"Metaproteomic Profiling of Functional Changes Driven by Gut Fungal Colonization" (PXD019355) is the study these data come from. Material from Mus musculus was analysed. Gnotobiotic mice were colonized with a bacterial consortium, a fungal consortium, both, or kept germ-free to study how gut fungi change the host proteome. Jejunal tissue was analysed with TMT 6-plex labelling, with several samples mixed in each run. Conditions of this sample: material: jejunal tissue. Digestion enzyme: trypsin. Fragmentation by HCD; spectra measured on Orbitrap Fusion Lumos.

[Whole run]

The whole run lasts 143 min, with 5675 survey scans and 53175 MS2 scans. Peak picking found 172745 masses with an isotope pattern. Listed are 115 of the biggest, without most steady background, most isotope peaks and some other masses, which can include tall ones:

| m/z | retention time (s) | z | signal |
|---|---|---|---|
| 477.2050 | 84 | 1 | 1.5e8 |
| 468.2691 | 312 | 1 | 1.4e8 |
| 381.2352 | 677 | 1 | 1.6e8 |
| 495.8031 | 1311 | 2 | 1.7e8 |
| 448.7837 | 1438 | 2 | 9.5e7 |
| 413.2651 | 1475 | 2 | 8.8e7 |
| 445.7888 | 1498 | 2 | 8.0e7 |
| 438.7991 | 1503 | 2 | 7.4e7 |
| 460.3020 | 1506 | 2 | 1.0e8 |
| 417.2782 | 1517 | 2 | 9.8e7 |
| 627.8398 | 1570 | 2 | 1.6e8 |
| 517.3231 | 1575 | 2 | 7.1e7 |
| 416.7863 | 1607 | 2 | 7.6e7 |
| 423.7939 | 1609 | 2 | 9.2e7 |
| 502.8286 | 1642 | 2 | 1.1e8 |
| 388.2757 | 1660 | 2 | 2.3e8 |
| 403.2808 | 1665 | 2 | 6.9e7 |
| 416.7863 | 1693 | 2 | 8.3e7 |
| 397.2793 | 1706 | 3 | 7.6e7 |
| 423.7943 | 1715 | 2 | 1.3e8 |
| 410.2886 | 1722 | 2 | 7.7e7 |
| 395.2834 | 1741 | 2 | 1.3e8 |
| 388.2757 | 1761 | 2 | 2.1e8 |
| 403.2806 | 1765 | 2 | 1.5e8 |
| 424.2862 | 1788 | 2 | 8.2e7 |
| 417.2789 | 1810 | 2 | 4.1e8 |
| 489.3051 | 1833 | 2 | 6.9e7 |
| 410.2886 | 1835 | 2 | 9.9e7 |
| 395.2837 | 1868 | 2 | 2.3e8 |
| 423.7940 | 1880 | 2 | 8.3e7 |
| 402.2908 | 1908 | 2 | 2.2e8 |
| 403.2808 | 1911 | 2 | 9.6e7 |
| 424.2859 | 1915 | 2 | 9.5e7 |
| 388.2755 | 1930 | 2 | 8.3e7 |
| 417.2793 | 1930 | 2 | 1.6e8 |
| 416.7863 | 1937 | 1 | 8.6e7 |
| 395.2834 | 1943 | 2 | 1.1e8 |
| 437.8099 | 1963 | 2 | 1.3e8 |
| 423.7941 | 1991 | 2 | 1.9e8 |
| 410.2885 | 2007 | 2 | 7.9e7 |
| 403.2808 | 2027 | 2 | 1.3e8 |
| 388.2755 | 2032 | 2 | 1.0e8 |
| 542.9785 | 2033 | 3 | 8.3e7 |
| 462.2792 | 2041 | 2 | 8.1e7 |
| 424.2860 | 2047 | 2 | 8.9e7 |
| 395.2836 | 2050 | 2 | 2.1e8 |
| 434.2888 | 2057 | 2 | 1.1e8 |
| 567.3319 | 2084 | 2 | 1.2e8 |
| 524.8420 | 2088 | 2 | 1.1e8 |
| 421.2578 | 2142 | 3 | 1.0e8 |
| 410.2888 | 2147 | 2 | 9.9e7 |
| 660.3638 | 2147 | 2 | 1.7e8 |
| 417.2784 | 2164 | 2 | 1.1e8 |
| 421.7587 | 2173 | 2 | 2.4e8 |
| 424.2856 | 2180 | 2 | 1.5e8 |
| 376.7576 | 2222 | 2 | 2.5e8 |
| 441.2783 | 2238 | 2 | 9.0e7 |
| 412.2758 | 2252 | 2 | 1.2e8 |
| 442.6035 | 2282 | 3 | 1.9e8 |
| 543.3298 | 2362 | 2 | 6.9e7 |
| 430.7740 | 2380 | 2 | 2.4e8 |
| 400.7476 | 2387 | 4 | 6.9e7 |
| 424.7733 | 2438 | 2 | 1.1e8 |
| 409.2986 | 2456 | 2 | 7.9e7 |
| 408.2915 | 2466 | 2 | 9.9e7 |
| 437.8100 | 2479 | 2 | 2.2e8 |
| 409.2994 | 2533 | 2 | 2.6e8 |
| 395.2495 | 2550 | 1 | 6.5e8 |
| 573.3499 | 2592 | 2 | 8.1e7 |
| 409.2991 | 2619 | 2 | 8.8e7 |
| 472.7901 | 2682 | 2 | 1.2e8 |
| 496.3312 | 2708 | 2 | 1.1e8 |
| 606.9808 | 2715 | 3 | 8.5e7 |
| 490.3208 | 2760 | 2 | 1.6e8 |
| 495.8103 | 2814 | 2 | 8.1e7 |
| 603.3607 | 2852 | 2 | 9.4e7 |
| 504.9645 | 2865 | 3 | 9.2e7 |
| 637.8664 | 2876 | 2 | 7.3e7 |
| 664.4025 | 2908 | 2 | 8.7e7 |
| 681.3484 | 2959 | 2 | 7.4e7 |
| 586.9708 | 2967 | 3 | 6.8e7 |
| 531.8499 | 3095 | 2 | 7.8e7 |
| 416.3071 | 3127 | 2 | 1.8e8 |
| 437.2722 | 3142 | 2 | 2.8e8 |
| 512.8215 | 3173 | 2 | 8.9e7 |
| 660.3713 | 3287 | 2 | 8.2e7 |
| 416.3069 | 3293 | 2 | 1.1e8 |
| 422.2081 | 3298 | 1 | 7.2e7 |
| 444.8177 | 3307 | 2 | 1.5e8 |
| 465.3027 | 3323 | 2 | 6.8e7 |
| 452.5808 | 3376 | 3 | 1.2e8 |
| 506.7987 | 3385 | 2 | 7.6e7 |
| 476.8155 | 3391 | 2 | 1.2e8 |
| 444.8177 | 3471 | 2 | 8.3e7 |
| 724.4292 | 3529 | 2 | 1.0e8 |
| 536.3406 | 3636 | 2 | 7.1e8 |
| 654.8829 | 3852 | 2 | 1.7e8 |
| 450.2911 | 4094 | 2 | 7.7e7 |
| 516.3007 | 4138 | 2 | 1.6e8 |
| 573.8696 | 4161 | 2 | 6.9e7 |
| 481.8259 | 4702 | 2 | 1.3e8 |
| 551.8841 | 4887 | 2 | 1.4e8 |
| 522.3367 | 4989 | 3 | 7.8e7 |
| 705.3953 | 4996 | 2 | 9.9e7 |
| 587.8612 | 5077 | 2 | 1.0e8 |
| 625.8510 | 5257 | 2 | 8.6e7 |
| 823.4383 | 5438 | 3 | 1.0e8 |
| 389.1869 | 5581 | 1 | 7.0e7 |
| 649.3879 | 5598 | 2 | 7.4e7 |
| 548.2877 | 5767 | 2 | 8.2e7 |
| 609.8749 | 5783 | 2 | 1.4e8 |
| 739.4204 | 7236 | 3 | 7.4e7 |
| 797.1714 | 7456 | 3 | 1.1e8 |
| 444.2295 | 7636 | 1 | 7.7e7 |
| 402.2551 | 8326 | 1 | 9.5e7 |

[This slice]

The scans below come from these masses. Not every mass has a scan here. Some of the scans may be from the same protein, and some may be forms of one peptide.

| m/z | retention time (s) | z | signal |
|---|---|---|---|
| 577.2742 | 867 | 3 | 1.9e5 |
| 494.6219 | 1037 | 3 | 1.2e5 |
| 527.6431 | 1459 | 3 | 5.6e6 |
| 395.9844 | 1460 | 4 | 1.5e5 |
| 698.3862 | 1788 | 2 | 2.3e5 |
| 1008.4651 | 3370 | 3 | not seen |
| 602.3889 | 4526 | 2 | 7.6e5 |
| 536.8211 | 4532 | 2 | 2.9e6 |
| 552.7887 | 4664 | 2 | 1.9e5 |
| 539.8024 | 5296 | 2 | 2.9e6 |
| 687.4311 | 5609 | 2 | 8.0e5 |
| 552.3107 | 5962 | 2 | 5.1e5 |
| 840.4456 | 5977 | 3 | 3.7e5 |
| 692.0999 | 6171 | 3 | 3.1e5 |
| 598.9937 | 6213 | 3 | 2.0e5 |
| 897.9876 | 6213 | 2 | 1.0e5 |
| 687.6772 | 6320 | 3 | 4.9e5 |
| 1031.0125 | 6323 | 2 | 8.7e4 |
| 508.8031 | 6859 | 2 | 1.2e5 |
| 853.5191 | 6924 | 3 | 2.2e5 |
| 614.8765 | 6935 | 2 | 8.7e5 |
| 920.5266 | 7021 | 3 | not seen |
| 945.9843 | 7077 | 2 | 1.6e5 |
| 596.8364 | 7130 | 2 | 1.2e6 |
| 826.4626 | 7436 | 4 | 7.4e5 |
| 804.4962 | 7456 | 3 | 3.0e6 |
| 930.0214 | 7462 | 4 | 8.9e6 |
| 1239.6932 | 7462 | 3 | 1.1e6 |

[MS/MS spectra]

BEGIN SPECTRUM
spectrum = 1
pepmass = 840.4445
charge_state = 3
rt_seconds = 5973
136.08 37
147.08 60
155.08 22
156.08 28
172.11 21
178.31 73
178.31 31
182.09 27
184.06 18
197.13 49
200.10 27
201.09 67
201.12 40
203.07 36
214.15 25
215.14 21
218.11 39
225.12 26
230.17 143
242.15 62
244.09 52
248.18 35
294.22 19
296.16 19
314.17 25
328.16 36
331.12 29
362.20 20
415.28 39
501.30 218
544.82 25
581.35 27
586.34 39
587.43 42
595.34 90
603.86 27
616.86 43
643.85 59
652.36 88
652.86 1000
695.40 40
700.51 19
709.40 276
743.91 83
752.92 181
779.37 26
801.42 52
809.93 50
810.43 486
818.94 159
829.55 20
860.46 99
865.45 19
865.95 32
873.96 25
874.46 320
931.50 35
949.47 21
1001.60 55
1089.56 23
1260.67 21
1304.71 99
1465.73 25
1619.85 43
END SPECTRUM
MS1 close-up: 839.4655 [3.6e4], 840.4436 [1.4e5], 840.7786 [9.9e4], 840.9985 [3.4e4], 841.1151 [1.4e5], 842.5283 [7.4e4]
Explained peaks:
147.08 y1
200.10 y2-H2O
201.09 y2-NH3
201.12 internal LS
203.07 internal DS
214.15 internal QI-CO
218.11 y2
230.17 whole tag
242.15 internal QI
244.09 internal DQ
294.22 b1++
296.16 internal IAE-H2O
314.17 internal IAE
328.16 y3-H2O
331.12 internal SDQ
415.28 b3++
501.30 b5++
544.82 b6++
586.34 b7-H2O++
587.43 b1
595.34 b7++
643.85 b8-H2O++
652.86 b8++
700.51 b2
709.40 b9++
743.91 b10-H2O++
752.92 b10++
801.42 b11-H2O++
810.43 b11++
829.55 b3
865.45 b12-H2O++
865.95 b12-NH3++
874.46 b12++
1001.60 b5
1304.71 b8
1619.85 b11
Proposed sequence: (+229.16)-K(+229.16)LEGDSTDLSDQIAELQAQ
Estimated confidence: 99%
From: Myosin-9 (Myh9, Q8VDD5)

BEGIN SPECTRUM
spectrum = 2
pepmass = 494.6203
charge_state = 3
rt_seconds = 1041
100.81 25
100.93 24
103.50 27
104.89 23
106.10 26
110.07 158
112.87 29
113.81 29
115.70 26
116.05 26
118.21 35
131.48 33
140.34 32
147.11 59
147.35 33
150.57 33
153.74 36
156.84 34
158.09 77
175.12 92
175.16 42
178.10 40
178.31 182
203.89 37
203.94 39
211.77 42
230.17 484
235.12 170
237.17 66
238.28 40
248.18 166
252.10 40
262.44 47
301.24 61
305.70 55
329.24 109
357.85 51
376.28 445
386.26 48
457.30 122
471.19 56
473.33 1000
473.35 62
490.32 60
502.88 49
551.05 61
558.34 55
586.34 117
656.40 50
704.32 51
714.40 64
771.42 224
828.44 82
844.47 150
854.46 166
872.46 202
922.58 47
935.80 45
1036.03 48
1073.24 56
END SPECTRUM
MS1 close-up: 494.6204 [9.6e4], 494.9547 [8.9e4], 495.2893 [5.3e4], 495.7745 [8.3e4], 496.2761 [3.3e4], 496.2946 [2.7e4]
Explained peaks:
110.07 imm(H)
230.17 whole tag
235.12 internal HP
237.17 y2++
301.24 a1
305.70 y3++
329.24 b1
376.28 y1
457.30 b2
473.33 y2
558.34 a3
586.34 b3
714.40 b4
771.42 b5
844.47 a6
854.46 b6-H2O
872.46 b6
Proposed sequence: (+229.16)-VQEQGTHPK(+229.16)
Estimated confidence: 99%
From: Myosin-9 (Myh9, Q8VDD5)

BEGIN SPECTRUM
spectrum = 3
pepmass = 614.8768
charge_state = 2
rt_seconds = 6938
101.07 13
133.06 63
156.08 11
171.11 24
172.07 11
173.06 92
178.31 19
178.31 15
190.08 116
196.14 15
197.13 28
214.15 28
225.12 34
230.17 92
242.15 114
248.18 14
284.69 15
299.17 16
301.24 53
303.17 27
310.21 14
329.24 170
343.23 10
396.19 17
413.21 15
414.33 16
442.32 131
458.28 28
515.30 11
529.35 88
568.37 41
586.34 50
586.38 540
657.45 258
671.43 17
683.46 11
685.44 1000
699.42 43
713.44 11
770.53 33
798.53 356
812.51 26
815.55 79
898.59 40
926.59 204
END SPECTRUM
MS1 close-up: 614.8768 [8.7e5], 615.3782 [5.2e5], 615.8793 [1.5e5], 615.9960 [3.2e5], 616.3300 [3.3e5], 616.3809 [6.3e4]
Explained peaks:
101.07 imm(Q)
133.06 y1
171.11 internal LG
172.07 y2-H2O
173.06 y2-NH3
190.08 y2
214.15 internal LQ-CO
230.17 whole tag
242.15 internal LQ
299.17 internal QLG
301.24 a1
303.17 y3
329.24 b1
413.21 y4-H2O
414.33 a2
442.32 b2
529.35 b3
568.37 b4-H2O
586.38 b4
657.45 a5
685.44 b5
770.53 a6
798.53 b6
898.59 a7
926.59 b7
Proposed sequence: (+229.16)-VISGVLQLGN
Estimated confidence: 99%
From: Myosin-9 (Myh9, Q8VDD5)

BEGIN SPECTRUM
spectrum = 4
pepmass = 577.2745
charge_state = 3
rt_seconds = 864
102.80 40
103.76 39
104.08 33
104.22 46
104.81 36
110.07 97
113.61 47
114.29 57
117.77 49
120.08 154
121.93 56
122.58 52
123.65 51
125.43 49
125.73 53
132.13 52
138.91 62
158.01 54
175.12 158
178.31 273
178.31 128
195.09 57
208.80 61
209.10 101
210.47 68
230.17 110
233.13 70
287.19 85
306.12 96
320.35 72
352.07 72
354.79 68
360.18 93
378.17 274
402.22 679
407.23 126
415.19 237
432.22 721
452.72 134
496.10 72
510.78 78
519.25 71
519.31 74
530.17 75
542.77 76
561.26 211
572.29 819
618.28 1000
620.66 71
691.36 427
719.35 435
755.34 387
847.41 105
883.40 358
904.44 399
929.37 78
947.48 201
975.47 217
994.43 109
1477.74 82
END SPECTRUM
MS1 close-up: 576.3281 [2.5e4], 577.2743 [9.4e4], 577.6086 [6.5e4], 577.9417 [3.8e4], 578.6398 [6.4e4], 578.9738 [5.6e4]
Explained peaks:
110.07 imm(H)
120.08 imm(F)
175.12 y1
195.09 internal HG
209.10 internal AH
230.17 whole tag
287.19 b1
378.17 y7++
402.22 b2
415.19 y4-NH3
432.22 y4
561.26 y5
572.29 b4
618.28 y6
691.36 a5
719.35 b5
755.34 y7
847.41 b6
883.40 y9
904.44 b7
947.48 a8
975.47 b8
994.43 y10-NH3
Proposed sequence: (+229.16)-GDP(+15.99)GFQGAHGEP(+15.99)GSR
Estimated confidence: 75%
Not ruled out: another sequence or form (prob. 25%)
From: Collagen alpha-2(IV) chain (Col4a2, P08122), if the peptide is right

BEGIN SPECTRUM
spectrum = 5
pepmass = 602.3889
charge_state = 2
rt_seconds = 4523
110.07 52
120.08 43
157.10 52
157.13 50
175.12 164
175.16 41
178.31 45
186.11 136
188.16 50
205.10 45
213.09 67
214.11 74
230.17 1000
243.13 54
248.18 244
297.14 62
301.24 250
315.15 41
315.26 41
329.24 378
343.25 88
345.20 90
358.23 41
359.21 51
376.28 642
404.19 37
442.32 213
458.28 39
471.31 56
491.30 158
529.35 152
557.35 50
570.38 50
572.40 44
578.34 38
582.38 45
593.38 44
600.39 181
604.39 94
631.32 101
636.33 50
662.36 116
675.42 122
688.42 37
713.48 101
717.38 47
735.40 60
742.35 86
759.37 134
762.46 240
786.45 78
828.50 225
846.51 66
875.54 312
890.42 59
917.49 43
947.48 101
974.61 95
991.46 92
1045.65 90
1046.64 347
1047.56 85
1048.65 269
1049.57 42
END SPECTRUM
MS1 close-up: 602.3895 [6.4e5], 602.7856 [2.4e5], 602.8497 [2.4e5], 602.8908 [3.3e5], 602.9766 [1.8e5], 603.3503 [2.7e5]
Explained peaks:
230.17 whole tag
301.24 a1
329.24 b1
376.28 y1
442.32 b2
491.30 y2
529.35 b3
572.40 a4
582.38 b4-H2O
593.38 precursor-H2O++
600.39 b4
604.39 y3
675.42 y4
713.48 b5
762.46 y5
828.50 b6
875.54 y6
Proposed sequence: (+229.16)-VLSAIDK(+229.16)
Estimated confidence: 99%
From: Ankyrin repeat and SAM domain-containing protein 4B (Anks4b, Q8K3X6)

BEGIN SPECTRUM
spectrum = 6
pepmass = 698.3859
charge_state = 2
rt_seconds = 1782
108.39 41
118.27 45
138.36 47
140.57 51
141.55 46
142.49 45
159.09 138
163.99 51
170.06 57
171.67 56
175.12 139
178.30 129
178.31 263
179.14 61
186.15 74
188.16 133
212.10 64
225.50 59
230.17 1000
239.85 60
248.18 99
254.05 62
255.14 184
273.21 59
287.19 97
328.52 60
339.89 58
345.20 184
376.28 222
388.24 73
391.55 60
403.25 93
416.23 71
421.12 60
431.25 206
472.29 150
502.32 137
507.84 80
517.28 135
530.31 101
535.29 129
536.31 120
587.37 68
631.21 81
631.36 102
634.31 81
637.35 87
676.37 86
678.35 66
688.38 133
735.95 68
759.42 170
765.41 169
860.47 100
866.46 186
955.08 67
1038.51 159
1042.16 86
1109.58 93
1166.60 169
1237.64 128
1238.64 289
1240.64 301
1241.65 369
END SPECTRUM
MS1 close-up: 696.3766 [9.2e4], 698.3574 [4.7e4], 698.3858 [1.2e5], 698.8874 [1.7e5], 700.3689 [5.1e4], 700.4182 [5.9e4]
Explained peaks:
230.17 whole tag
287.19 b1
376.28 y1
403.25 a3
431.25 b3
502.32 a4
530.31 b4
536.31 y2
631.36 b5
637.35 y3
688.38 b6
759.42 b7
765.41 y5
860.47 b8
866.46 y6
1109.58 y9
Proposed sequence: (+229.16)-GGSVTGATC(+57.02)K(+229.16)
Estimated confidence: 99%
From: Triosephosphate isomerase (Tpi1, P17751)

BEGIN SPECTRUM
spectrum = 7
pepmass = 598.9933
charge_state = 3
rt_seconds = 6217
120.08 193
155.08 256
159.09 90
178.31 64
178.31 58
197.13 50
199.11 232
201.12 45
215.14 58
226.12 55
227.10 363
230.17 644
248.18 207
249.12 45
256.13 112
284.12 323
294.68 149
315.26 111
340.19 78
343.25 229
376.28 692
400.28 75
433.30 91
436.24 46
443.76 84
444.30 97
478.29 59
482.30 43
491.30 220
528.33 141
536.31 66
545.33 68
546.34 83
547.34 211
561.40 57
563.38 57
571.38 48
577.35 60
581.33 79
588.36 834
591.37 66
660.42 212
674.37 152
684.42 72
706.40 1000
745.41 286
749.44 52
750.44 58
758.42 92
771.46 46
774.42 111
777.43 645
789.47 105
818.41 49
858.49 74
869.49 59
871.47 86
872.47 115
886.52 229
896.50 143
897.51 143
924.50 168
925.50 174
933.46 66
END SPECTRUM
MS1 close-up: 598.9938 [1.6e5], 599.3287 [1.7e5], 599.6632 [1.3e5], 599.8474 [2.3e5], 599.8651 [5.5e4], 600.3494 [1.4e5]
Explained peaks:
120.08 imm(F)
155.08 internal PG
199.11 internal EP-CO
227.10 internal EP
230.17 whole tag
249.12 internal TF
284.12 internal PGE
294.68 y3++
315.26 a1
343.25 b1
376.28 y1
436.24 y6++
444.30 b2
491.30 y2
563.38 a3
588.36 y3
591.37 b3
706.40 b4
749.44 a5
774.42 y5
777.43 b5
871.47 y6
896.50 a6
897.51 a6 M+1
924.50 b6
925.50 b6 M+1
Proposed sequence: (+229.16)-ITFDAFPGEPDK(+229.16)
Estimated confidence: 99%
From: Aminoacyl tRNA synthase complex-interacting multifunctional protein 1 (Aimp1, P31230)

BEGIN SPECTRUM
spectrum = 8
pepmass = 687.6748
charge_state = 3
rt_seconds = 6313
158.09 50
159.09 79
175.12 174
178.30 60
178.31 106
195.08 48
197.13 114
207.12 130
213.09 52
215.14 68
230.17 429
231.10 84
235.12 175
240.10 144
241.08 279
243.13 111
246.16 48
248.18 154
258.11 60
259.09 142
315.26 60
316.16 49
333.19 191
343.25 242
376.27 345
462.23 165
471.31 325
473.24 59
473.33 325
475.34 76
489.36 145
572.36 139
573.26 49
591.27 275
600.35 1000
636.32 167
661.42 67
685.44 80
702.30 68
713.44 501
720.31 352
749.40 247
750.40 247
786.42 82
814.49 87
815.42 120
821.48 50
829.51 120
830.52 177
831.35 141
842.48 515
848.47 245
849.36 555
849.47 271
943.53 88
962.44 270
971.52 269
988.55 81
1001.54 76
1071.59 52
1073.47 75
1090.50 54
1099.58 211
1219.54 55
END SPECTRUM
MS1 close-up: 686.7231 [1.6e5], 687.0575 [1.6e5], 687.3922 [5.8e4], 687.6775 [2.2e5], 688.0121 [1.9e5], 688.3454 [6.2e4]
Explained peaks:
158.09 y1-NH3
175.12 y1
215.14 internal EL-CO
230.17 whole tag
231.10 internal EE-CO
240.10 internal QE-H2O
241.08 internal EE-H2O
243.13 internal EL
246.16 y2
258.11 internal QE
259.09 internal EE
315.26 a1
316.16 y3-NH3
333.19 y3
343.25 b1
462.23 y4
471.31 b2
572.36 a3
573.26 y5-H2O
591.27 y5
600.35 b3
685.44 a4
702.30 y6-H2O
713.44 b4
720.31 y6
814.49 a5
831.35 y7-H2O
842.48 b5
849.36 y7
943.53 a6
962.44 y8
971.52 b6
1071.59 a7
1073.47 y9-NH3
1090.50 y9
1099.58 b7
1219.54 y10
Proposed sequence: (+229.16)-IQELEEQLEEEESAR
Estimated confidence: 99%
From: Myosin-9 (Myh9, Q8VDD5)

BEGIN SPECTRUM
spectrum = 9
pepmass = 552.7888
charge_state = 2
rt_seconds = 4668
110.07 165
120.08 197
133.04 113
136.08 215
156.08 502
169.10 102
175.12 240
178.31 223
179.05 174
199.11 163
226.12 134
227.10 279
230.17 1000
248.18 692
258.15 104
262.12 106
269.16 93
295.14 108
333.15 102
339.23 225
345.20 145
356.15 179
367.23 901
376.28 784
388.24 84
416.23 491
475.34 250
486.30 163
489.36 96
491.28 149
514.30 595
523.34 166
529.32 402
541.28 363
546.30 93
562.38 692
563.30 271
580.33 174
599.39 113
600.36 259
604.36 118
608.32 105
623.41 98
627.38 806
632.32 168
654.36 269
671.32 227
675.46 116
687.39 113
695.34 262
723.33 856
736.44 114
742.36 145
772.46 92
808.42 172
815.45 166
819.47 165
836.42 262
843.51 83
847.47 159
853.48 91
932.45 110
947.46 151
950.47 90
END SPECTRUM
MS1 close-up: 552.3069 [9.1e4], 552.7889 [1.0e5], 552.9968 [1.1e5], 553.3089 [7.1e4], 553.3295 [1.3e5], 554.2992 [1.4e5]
Explained peaks:
110.07 imm(H)
120.08 imm(F)
133.04 imm(C(cam))
156.08 y1
230.17 whole tag
269.16 y2
388.24 a2
416.23 b2
563.30 b3
695.34 a4
723.33 b4
808.42 a5
836.42 b5
Proposed sequence: (+229.16)-ADFC(+57.02)IIH
Estimated confidence: 95%
From: Myosin-9 (Myh9, Q8VDD5) (or a close relative)

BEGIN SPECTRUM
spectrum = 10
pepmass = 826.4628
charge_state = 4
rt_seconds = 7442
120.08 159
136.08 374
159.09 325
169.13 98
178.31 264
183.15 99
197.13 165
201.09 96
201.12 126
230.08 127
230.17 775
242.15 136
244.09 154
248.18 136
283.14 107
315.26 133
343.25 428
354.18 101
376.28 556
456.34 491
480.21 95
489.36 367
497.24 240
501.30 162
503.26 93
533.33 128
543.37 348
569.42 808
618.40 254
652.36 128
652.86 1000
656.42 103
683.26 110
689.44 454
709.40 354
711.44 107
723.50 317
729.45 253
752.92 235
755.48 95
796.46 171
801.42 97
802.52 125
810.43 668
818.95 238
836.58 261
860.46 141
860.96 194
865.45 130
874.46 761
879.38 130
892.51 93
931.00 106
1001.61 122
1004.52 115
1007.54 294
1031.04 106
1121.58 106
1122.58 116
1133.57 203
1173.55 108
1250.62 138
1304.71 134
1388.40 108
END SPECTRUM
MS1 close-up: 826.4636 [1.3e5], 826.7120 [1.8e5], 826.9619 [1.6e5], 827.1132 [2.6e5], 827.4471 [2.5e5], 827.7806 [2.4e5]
Against scan 1, this peptide measures about 783.51 Da heavier. The peaks in common include scan 1's b5, b5++, b8, b8++, b9++, b10++, b11++ and b12++.
Explained peaks:
230.17 whole tag
376.28 y1
489.36 y2
501.30 b5++
618.40 y3
652.86 b8++
689.44 y4
709.40 b9++
752.92 b10++
801.42 b11-H2O++
802.52 y5
810.43 b11++
865.45 b12-H2O++
874.46 b12++
931.00 b13++
1001.61 b5
1031.04 b15++
1304.71 b8
Proposed sequence: (+229.16)-K(+229.16)LEGDSTDLSDQIAELQAQIAELK(+229.16)
Estimated confidence: 98%
From: Myosin-9 (Myh9, Q8VDD5)

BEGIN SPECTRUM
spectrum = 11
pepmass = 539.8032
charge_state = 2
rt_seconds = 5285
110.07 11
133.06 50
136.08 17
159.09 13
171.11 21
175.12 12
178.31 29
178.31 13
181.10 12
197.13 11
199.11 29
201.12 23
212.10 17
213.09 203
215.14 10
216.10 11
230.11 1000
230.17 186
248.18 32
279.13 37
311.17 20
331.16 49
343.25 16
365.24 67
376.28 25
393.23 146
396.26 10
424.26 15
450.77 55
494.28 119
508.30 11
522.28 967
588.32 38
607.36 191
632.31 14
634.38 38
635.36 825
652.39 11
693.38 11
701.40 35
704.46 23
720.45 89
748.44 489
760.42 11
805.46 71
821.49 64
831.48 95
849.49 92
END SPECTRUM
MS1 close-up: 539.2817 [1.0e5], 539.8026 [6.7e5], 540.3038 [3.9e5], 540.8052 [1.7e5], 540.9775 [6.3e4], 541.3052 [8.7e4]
Explained peaks:
133.06 y1
136.08 imm(Y)
171.11 internal TP-CO
181.10 internal TP-H2O
197.13 internal LT-H2O
199.11 internal TP
212.10 y2-H2O
213.09 y2-NH3
215.14 internal LT
230.11 y2
230.17 whole tag
331.16 y3
365.24 a1
393.23 b1
494.28 a2
522.28 b2
607.36 a3
635.36 b3
720.45 a4
748.44 b4
821.49 a5
831.48 b5-H2O
849.49 b5
Proposed sequence: (+229.16)-YEILTPN
Estimated confidence: 99%
From: Myosin-9 (Myh9, Q8VDD5) (or a close relative)

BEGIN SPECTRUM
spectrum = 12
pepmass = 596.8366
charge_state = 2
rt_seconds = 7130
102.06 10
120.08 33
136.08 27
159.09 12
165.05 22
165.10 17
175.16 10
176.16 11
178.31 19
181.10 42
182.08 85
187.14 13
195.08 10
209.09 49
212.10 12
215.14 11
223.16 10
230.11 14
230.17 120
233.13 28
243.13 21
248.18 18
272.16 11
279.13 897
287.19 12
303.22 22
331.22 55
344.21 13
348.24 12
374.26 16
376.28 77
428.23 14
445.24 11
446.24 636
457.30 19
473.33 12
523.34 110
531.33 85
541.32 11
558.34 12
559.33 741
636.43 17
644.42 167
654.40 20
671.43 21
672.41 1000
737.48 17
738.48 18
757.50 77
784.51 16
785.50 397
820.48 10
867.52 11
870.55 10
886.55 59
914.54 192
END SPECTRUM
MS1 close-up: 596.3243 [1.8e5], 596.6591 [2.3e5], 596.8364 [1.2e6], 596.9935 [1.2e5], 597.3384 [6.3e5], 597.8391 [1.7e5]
Explained peaks:
102.06 imm(E)
136.08 imm(Y)
182.08 y1
215.14 internal LE-CO
230.17 whole tag
243.13 internal LE
279.13 y2
303.22 a1
331.22 b1
428.23 b2-H2O
446.24 b2
531.33 a3
541.32 b3-H2O
559.33 b3
644.42 a4
654.40 b4-H2O
672.41 b4
757.50 a5
785.50 b5
886.55 a6
914.54 b6
Proposed sequence: (+229.16)-TDLLLEPY
Estimated confidence: 99%
From: Myosin-9 (Myh9, Q8VDD5)

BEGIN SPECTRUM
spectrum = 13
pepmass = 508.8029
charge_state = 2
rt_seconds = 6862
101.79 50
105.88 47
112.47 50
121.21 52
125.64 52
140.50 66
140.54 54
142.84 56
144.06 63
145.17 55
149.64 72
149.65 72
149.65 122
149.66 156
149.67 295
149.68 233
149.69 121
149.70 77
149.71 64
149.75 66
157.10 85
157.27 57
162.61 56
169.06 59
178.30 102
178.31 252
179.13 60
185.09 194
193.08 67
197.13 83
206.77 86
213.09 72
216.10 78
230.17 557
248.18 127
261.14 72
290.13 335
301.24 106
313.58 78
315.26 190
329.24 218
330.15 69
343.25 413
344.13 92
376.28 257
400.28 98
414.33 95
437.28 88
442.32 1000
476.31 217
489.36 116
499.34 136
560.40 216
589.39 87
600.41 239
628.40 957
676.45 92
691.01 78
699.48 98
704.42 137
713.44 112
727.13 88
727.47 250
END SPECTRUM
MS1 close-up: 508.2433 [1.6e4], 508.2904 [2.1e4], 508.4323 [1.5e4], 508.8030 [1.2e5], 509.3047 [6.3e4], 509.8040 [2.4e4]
Explained peaks:
193.08 y2
230.17 whole tag
290.13 y3
315.26 a1
343.25 b1
414.33 a2
442.32 b2
600.41 a3
628.40 b3
699.48 a4
727.47 b4
Proposed sequence: (+229.16)-LVWVPSS
Estimated confidence: 90%
From: Myosin-9 (Myh9, Q8VDD5)

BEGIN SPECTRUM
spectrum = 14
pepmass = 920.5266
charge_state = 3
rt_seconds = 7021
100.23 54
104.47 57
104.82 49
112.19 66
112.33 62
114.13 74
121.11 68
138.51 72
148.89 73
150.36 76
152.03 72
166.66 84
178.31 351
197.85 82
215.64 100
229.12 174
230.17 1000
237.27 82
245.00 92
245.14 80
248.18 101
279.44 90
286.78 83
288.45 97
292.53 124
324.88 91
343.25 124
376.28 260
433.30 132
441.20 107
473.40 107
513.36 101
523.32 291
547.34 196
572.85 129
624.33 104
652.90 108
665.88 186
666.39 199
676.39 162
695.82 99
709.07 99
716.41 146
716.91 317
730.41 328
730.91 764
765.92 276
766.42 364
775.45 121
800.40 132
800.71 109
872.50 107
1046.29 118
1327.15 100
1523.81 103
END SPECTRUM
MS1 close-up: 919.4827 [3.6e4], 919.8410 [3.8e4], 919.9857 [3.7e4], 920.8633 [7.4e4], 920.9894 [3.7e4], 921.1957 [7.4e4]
Explained peaks:
230.17 whole tag
376.28 y1
433.30 y2
523.32 b5++
547.34 y3
572.85 b6++
665.88 b8++
666.39 b8++ M+1
676.39 y4
730.41 b9++
765.92 b10++
766.42 b10++ M+1
775.45 y5
Proposed sequence: (+229.16)-SLK(+229.16)EEVGEEAIVELVENGK(+229.16)
Estimated confidence: 99%
From: Myosin-9 (Myh9, Q8VDD5)

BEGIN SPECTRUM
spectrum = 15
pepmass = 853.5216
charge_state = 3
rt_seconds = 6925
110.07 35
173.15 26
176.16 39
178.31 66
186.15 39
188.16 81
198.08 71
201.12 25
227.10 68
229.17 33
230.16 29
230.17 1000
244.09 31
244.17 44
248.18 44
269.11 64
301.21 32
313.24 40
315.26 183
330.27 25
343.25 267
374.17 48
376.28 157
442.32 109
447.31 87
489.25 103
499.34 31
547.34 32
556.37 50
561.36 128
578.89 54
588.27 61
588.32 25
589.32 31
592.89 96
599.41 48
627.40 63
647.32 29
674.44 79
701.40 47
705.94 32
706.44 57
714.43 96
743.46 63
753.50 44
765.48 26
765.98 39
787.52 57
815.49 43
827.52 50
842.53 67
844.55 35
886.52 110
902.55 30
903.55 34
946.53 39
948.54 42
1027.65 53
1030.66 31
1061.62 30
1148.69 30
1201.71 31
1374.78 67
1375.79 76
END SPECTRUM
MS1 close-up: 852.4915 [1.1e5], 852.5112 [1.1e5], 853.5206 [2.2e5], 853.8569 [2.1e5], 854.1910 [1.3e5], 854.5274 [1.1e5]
Explained peaks:
230.17 whole tag
315.26 a1
343.25 b1
374.17 internal PEF
376.28 y1
442.32 b2
447.31 y2
499.34 b3
556.37 b4
561.36 y3
588.27 internal PEFVD
592.89 b8++
599.41 a5
627.40 b5
674.44 y4
705.94 b10++
714.43 b6
787.52 y5
827.52 b7
886.52 b13++
902.55 y6
903.55 y6 M+1
1148.69 y8
1374.78 y10
1375.79 y10 M+1
Proposed sequence: (+229.16)-LVGGASLK(+229.16)PEFVDIINAK(+229.16)
Estimated confidence: 99%
From: Triosephosphate isomerase (Tpi1, P17751)

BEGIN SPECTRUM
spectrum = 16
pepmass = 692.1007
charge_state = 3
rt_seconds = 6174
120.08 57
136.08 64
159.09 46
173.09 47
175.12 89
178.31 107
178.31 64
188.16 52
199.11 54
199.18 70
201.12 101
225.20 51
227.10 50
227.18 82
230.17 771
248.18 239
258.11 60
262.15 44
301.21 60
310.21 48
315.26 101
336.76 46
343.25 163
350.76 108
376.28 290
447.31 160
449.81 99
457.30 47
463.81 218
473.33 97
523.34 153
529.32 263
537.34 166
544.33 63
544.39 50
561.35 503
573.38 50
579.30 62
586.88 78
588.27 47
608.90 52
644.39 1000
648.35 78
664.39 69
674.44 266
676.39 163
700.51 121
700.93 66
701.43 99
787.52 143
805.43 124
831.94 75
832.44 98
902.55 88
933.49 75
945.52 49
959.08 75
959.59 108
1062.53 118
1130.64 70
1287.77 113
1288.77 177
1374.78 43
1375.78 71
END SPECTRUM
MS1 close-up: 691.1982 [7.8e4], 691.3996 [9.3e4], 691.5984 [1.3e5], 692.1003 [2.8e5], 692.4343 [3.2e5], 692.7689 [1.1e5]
Relative to scan 15, the neutral mass is about 484.26 Da lighter. Shared peaks include that scan's b1, y1, y2, y3, y4, y5, y6 and y10. Moved by the same mass, divided by the ion's charge: scan 15's b8++ to 350.76 (b2++ here), b10++ to 463.81 (b4++ here), b13++ to 644.39 (b7++ here).
Explained peaks:
120.08 imm(F)
199.11 internal PE-CO
199.18 internal II-CO
227.10 internal PE
227.18 internal II
230.17 whole tag
315.26 a1
343.25 b1
350.76 b2++
376.28 y1
447.31 y2
463.81 b4++
537.34 b5++
544.33 y3-NH3
561.35 y3
586.88 b6++
588.27 internal PEFVD
644.39 b7++
674.44 y4
700.51 b2
700.93 b8++
701.43 b8++ M+1
787.52 y5
902.55 y6
1287.77 b7
1288.77 b7 M+1
1374.78 y10
1375.78 y10 M+1
Proposed sequence: (+229.16)-LK(+229.16)PEFVDIINAK(+229.16)
Estimated confidence: 99%
From: Triosephosphate isomerase (Tpi1, P17751)

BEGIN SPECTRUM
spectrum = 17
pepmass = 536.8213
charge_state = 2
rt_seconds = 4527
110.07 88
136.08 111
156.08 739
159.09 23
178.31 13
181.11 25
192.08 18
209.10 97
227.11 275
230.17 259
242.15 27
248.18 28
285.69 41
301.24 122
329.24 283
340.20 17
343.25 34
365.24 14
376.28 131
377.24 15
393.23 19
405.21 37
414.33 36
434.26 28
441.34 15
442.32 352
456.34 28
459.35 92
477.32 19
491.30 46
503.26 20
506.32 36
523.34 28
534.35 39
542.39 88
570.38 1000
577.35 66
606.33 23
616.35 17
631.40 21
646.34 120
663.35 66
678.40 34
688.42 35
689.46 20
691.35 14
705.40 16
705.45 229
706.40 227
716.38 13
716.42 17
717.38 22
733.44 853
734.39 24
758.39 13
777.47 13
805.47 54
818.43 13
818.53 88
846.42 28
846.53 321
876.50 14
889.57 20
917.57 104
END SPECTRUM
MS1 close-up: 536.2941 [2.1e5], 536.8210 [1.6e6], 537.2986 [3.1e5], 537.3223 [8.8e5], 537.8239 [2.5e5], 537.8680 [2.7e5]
Explained peaks:
110.07 imm(H)
136.08 imm(Y)
156.08 y1
209.10 y2-H2O
227.11 y2
230.17 whole tag
242.15 internal IQ
301.24 a1
329.24 b1
340.20 y3
405.21 internal IQY
414.33 a2
442.32 b2
503.26 y4
542.39 a3
570.38 b3
705.45 a4
716.42 b4-NH3
733.44 b4
818.53 a5
846.53 b5
889.57 a6
917.57 b6
Proposed sequence: (+229.16)-VIQYLAH
Estimated confidence: 99%
From: Myosin-9 (Myh9, Q8VDD5) (or a close relative)

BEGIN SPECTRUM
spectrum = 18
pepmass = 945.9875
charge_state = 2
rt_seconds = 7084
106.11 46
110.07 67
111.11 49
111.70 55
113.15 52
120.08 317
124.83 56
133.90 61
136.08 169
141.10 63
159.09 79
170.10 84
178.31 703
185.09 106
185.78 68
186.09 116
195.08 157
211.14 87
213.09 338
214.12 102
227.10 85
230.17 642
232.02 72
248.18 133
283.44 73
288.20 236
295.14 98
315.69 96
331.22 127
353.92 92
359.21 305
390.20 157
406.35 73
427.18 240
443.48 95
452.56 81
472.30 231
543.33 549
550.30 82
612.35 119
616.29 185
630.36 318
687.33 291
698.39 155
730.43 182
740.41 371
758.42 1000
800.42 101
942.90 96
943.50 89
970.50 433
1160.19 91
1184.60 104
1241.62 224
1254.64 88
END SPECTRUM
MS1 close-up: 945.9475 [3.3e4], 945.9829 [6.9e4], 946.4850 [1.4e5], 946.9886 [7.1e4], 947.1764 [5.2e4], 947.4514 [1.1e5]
Explained peaks:
120.08 imm(F)
185.09 internal PD-CO
186.09 internal GGA
213.09 internal PD
214.12 internal VGG
230.17 whole tag
331.22 a1
359.21 b1
390.20 y5
427.18 internal PDVD
472.30 b2
543.33 b3
612.35 b4-H2O
630.36 b4
730.43 a5
740.41 b5-H2O
758.42 b5
970.50 b7
1184.60 b9
1241.62 b10
Proposed sequence: (+229.16)-ELASQPDVDGFLVGGAS
Estimated confidence: 99%
From: Triosephosphate isomerase (Tpi1, P17751)

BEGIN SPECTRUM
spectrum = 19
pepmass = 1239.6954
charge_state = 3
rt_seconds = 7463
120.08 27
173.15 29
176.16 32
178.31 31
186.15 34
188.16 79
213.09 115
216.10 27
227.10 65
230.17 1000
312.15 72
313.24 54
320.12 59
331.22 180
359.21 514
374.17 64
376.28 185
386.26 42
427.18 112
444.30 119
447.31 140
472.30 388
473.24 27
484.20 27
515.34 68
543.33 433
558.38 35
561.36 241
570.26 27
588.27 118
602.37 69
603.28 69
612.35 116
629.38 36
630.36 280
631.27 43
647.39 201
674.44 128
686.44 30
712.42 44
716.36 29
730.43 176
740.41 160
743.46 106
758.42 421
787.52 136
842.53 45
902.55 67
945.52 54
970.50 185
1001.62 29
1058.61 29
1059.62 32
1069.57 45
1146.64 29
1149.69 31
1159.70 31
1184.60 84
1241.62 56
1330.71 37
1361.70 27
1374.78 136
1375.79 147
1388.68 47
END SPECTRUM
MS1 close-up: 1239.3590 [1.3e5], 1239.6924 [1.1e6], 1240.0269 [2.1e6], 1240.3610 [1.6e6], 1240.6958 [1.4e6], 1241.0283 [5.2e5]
Compared with scan 15, this peptide measures about 1158.52 Da heavier. Shared peaks include that scan's y1, y2, y3, y4, y5, y6 and y10.
Explained peaks:
120.08 imm(F)
213.09 internal PD
216.10 internal SQ
227.10 internal PE
230.17 whole tag
312.15 internal PDV
320.12 internal DGF
331.22 a1
359.21 b1
374.17 internal PEF
376.28 y1
427.18 internal PDVD
444.30 a2
447.31 y2
472.30 b2
473.24 internal PEFV
484.20 internal PDVDG
515.34 a3
543.33 b3
558.38 internal SLK(+229.16)
561.36 y3
588.27 internal PEFVD
602.37 a4
612.35 b4-H2O
630.36 b4
631.27 internal PDVDGF
674.44 y4
730.43 a5
740.41 b5-H2O
758.42 b5
787.52 y5
902.55 y6
970.50 b7
1001.62 y7
1069.57 b8
1184.60 b9
1241.62 b10
1374.78 y10
1375.79 y10 M+1
1388.68 b11
Proposed sequence: (+229.16)-ELASQPDVDGFLVGGASLK(+229.16)PEFVDIINAK(+229.16)
Estimated confidence: 99%
From: Triosephosphate isomerase (Tpi1, P17751)

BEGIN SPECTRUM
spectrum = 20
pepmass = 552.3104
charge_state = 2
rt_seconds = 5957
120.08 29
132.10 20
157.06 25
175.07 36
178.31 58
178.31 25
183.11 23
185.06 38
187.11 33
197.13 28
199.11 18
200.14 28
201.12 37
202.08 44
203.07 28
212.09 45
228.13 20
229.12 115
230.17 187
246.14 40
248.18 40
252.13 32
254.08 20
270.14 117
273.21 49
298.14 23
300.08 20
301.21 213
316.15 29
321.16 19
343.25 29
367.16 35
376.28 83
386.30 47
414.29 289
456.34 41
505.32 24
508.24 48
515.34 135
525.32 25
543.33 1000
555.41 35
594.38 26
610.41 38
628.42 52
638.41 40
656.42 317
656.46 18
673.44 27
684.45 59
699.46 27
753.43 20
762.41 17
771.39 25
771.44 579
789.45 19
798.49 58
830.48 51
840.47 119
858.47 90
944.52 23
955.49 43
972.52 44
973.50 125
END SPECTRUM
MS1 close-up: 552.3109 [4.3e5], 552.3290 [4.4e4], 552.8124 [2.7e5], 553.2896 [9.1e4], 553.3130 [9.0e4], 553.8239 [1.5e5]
Explained peaks:
132.10 y1
175.07 internal DS-CO
185.06 internal DS-H2O
202.08 internal SN
203.07 internal DS
228.13 y2-H2O
229.12 y2-NH3
230.17 whole tag
246.14 y2
273.21 a1
301.21 b1
316.15 y3-NH3
386.30 a2
414.29 b2
515.34 a3
525.32 b3-H2O
543.33 b3
628.42 a4
638.41 b4-H2O
656.42 b4
753.43 b5-H2O
771.44 b5
830.48 a6
840.47 b6-H2O
858.47 b6
944.52 a7
955.49 b7-NH3
972.52 b7
Proposed sequence: (+229.16)-ALELDSNL
Estimated confidence: 99%
From: Myosin-9 (Myh9, Q8VDD5)

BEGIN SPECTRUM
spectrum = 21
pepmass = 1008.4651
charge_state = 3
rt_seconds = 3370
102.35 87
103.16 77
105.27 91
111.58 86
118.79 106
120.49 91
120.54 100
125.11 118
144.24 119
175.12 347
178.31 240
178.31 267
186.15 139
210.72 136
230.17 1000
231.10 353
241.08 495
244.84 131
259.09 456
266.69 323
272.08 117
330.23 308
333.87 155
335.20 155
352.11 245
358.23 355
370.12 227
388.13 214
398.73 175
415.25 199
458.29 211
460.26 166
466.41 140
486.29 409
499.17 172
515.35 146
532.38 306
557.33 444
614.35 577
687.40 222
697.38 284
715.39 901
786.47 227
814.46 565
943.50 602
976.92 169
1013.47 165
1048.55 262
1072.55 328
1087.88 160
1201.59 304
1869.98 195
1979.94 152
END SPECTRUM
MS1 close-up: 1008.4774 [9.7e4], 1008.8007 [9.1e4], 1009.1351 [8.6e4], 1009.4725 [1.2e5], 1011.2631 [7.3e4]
Explained peaks:
175.12 y1
230.17 whole tag
231.10 internal EE-CO
241.08 internal EE-H2O
259.09 internal EE
266.69 y2++
330.23 a1
358.23 b1
370.12 internal EEE-H2O
388.13 internal EEE
415.25 b2
458.29 a3
460.26 y5++
486.29 b3
515.35 y2-NH3
532.38 y2
557.33 b4
614.35 b5
687.40 a6
697.38 b6-H2O
715.39 b6
786.47 a7
814.46 b7
943.50 b8
1048.55 y6
1072.55 b9
1201.59 b10
Proposed sequence: (+229.16)-QGAAGTVEEEEEEEEEEEEEK(+229.16)R
Estimated confidence: 99%
From: Ankyrin repeat and SAM domain-containing protein 4B (Anks4b, Q8K3X6)

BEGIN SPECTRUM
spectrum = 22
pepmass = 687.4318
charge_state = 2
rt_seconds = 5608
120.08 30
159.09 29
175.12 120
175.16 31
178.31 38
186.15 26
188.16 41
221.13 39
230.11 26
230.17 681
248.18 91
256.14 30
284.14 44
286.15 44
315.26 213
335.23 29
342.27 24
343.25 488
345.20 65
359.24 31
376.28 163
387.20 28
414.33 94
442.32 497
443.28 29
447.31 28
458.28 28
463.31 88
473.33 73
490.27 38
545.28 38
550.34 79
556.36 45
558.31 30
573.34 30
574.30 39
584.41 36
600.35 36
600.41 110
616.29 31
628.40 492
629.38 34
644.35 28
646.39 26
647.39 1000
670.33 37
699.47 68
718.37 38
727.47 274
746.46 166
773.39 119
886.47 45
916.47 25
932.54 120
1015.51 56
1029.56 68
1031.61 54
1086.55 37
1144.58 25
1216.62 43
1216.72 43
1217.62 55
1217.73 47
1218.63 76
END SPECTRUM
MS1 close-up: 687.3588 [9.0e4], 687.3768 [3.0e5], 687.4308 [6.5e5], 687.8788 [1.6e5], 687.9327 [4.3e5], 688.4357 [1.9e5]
Relative to scan 13, this peptide measures about 357.26 Da heavier. Shared peaks include that scan's b1, b2, b3 and b4. Shifted by that mass: that scan's y2 to 550.34 (y3 here), y3 to 647.39 (y4 here).
Explained peaks:
159.09 imm(W)
230.17 whole tag
286.15 internal VW
315.26 a1
343.25 b1
376.28 y1
414.33 a2
442.32 b2
463.31 y2
550.34 y3
600.41 a3
628.40 b3
629.38 y4-H2O
647.39 y4
699.47 a4
727.47 b4
746.46 y5
932.54 y6
1031.61 y7
Proposed sequence: (+229.16)-LVWVPSSK(+229.16)
Estimated confidence: 99%
From: Myosin-9 (Myh9, Q8VDD5)

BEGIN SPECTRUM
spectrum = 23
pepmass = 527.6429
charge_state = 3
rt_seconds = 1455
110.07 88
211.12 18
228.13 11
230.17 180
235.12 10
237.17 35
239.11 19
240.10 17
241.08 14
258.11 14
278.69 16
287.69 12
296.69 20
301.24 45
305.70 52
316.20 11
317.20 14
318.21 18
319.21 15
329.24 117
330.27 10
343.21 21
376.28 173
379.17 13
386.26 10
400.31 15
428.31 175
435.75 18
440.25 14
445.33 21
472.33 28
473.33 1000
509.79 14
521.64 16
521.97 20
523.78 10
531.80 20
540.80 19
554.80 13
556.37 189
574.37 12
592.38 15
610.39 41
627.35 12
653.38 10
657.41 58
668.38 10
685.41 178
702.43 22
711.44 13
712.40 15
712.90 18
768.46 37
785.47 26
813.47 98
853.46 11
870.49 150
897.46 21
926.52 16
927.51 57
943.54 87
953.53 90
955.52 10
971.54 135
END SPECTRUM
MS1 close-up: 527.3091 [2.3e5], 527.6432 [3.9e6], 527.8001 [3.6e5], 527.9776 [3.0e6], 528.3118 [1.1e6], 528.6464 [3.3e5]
Compared with scan 2, the neutral mass is about 99.07 Da heavier. Recurring here: that scan's b1, y1, y2, y2++ and y3++. Moved by the same mass: scan 2's b2 to 556.37 (b3 here), b3 to 685.41 (b4 here), b4 to 813.47 (b5 here), b5 to 870.49 (b6 here), b6 to 971.54 (b7 here).
Explained peaks:
110.07 imm(H)
211.12 internal TH-CO
228.13 internal VQ
230.17 whole tag
235.12 internal HP
237.17 y2++
239.11 internal TH
240.10 internal QE-H2O
258.11 internal QE
301.24 a1
305.70 y3++
329.24 b1
376.28 y1
400.31 a2
428.31 b2
440.25 y6-NH3++
473.33 y2
521.64 precursor-H2O+++
521.97 precursor-NH3+++
554.80 b8++
556.37 b3
592.38 y3-H2O
610.39 y3
657.41 a4
668.38 b4-NH3
685.41 b4
711.44 y4
768.46 y5
785.47 a5
813.47 b5
853.46 b6-NH3
870.49 b6
943.54 a7
953.53 b7-H2O
971.54 b7
Proposed sequence: (+229.16)-VVQEQGTHPK(+229.16)
Estimated confidence: 99%
From: Myosin-9 (Myh9, Q8VDD5)

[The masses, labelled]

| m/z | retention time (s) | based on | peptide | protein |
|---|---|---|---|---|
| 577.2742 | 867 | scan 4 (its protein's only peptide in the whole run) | (+229.16)-GDP(+15.99)GFQGAHGEP(+15.99)GSR (uncertain) | Col4a2, if the peptide is right (rests on one peptide) |
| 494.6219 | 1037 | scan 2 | (+229.16)-VQEQGTHPK(+229.16) | Myh9 |
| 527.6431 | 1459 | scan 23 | (+229.16)-VVQEQGTHPK(+229.16) | Myh9 |
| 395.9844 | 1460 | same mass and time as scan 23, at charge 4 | (+229.16)-VVQEQGTHPK(+229.16) | Myh9 |
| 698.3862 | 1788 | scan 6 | (+229.16)-GGSVTGATC(+57.02)K(+229.16) | Tpi1 |
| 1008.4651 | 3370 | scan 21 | (+229.16)-QGAAGTVEEEEEEEEEEEEEK(+229.16)R | Anks4b |
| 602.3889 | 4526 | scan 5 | (+229.16)-VLSAIDK(+229.16) | Anks4b |
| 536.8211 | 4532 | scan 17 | (+229.16)-VIQYLAH | Myh9 (or a close relative) |
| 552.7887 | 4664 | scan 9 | (+229.16)-ADFC(+57.02)IIH | Myh9 (or a close relative) |
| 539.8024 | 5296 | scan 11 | (+229.16)-YEILTPN | Myh9 (or a close relative) |
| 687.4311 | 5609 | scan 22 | (+229.16)-LVWVPSSK(+229.16) | Myh9 |
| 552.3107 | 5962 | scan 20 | (+229.16)-ALELDSNL | Myh9 |
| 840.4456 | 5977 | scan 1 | (+229.16)-K(+229.16)LEGDSTDLSDQIAELQAQ | Myh9 |
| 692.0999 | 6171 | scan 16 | (+229.16)-LK(+229.16)PEFVDIINAK(+229.16) | Tpi1 |
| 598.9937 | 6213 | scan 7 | (+229.16)-ITFDAFPGEPDK(+229.16) | Aimp1 |
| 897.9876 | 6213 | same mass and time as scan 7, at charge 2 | (+229.16)-ITFDAFPGEPDK(+229.16) | Aimp1 |
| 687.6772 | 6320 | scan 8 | (+229.16)-IQELEEQLEEEESAR | Myh9 |
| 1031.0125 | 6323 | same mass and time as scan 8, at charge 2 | (+229.16)-IQELEEQLEEEESAR | Myh9 |
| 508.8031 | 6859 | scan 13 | (+229.16)-LVWVPSS | Myh9 |
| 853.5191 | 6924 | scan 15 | (+229.16)-LVGGASLK(+229.16)PEFVDIINAK(+229.16) | Tpi1 |
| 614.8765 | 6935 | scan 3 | (+229.16)-VISGVLQLGN | Myh9 |
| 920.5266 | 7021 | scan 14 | (+229.16)-SLK(+229.16)EEVGEEAIVELVENGK(+229.16) | Myh9 |
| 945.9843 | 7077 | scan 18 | (+229.16)-ELASQPDVDGFLVGGAS | Tpi1 |
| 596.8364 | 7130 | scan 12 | (+229.16)-TDLLLEPY | Myh9 |
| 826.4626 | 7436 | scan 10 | (+229.16)-K(+229.16)LEGDSTDLSDQIAELQAQIAELK(+229.16) | Myh9 |
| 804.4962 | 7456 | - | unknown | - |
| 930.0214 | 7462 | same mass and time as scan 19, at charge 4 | (+229.16)-ELASQPDVDGFLVGGASLK(+229.16)PEFVDIINAK(+229.16) | Tpi1 |
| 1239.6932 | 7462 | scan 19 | (+229.16)-ELASQPDVDGFLVGGASLK(+229.16)PEFVDIINAK(+229.16) | Tpi1 |

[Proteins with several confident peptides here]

- Scans 1, 2, 3, 8, 9, 10, 11, 12, 13, 14, 17, 20, 22 and 23: 14 peptides of Myosin-9 (Myh9, Q8VDD5). These scans cover residues 31-38, 45-63, 187-193, 290-297, 342-351, 546-555, 566-572, 721-727, 746-753, 945-959 and 1052-1075 of its 1960 residues. 3 of the peptides could also come from a close relative.
- Scans 5 and 21: 2 peptides of Ankyrin repeat and SAM domain-containing protein 4B (Anks4b, Q8K3X6). These scans cover residues 305-326 and 401-407 of its 423 residues.
- Scans 6, 15, 16, 18 and 19: 5 peptides of Triosephosphate isomerase (Tpi1, P17751). These scans cover residues 210-248 of its 249 residues.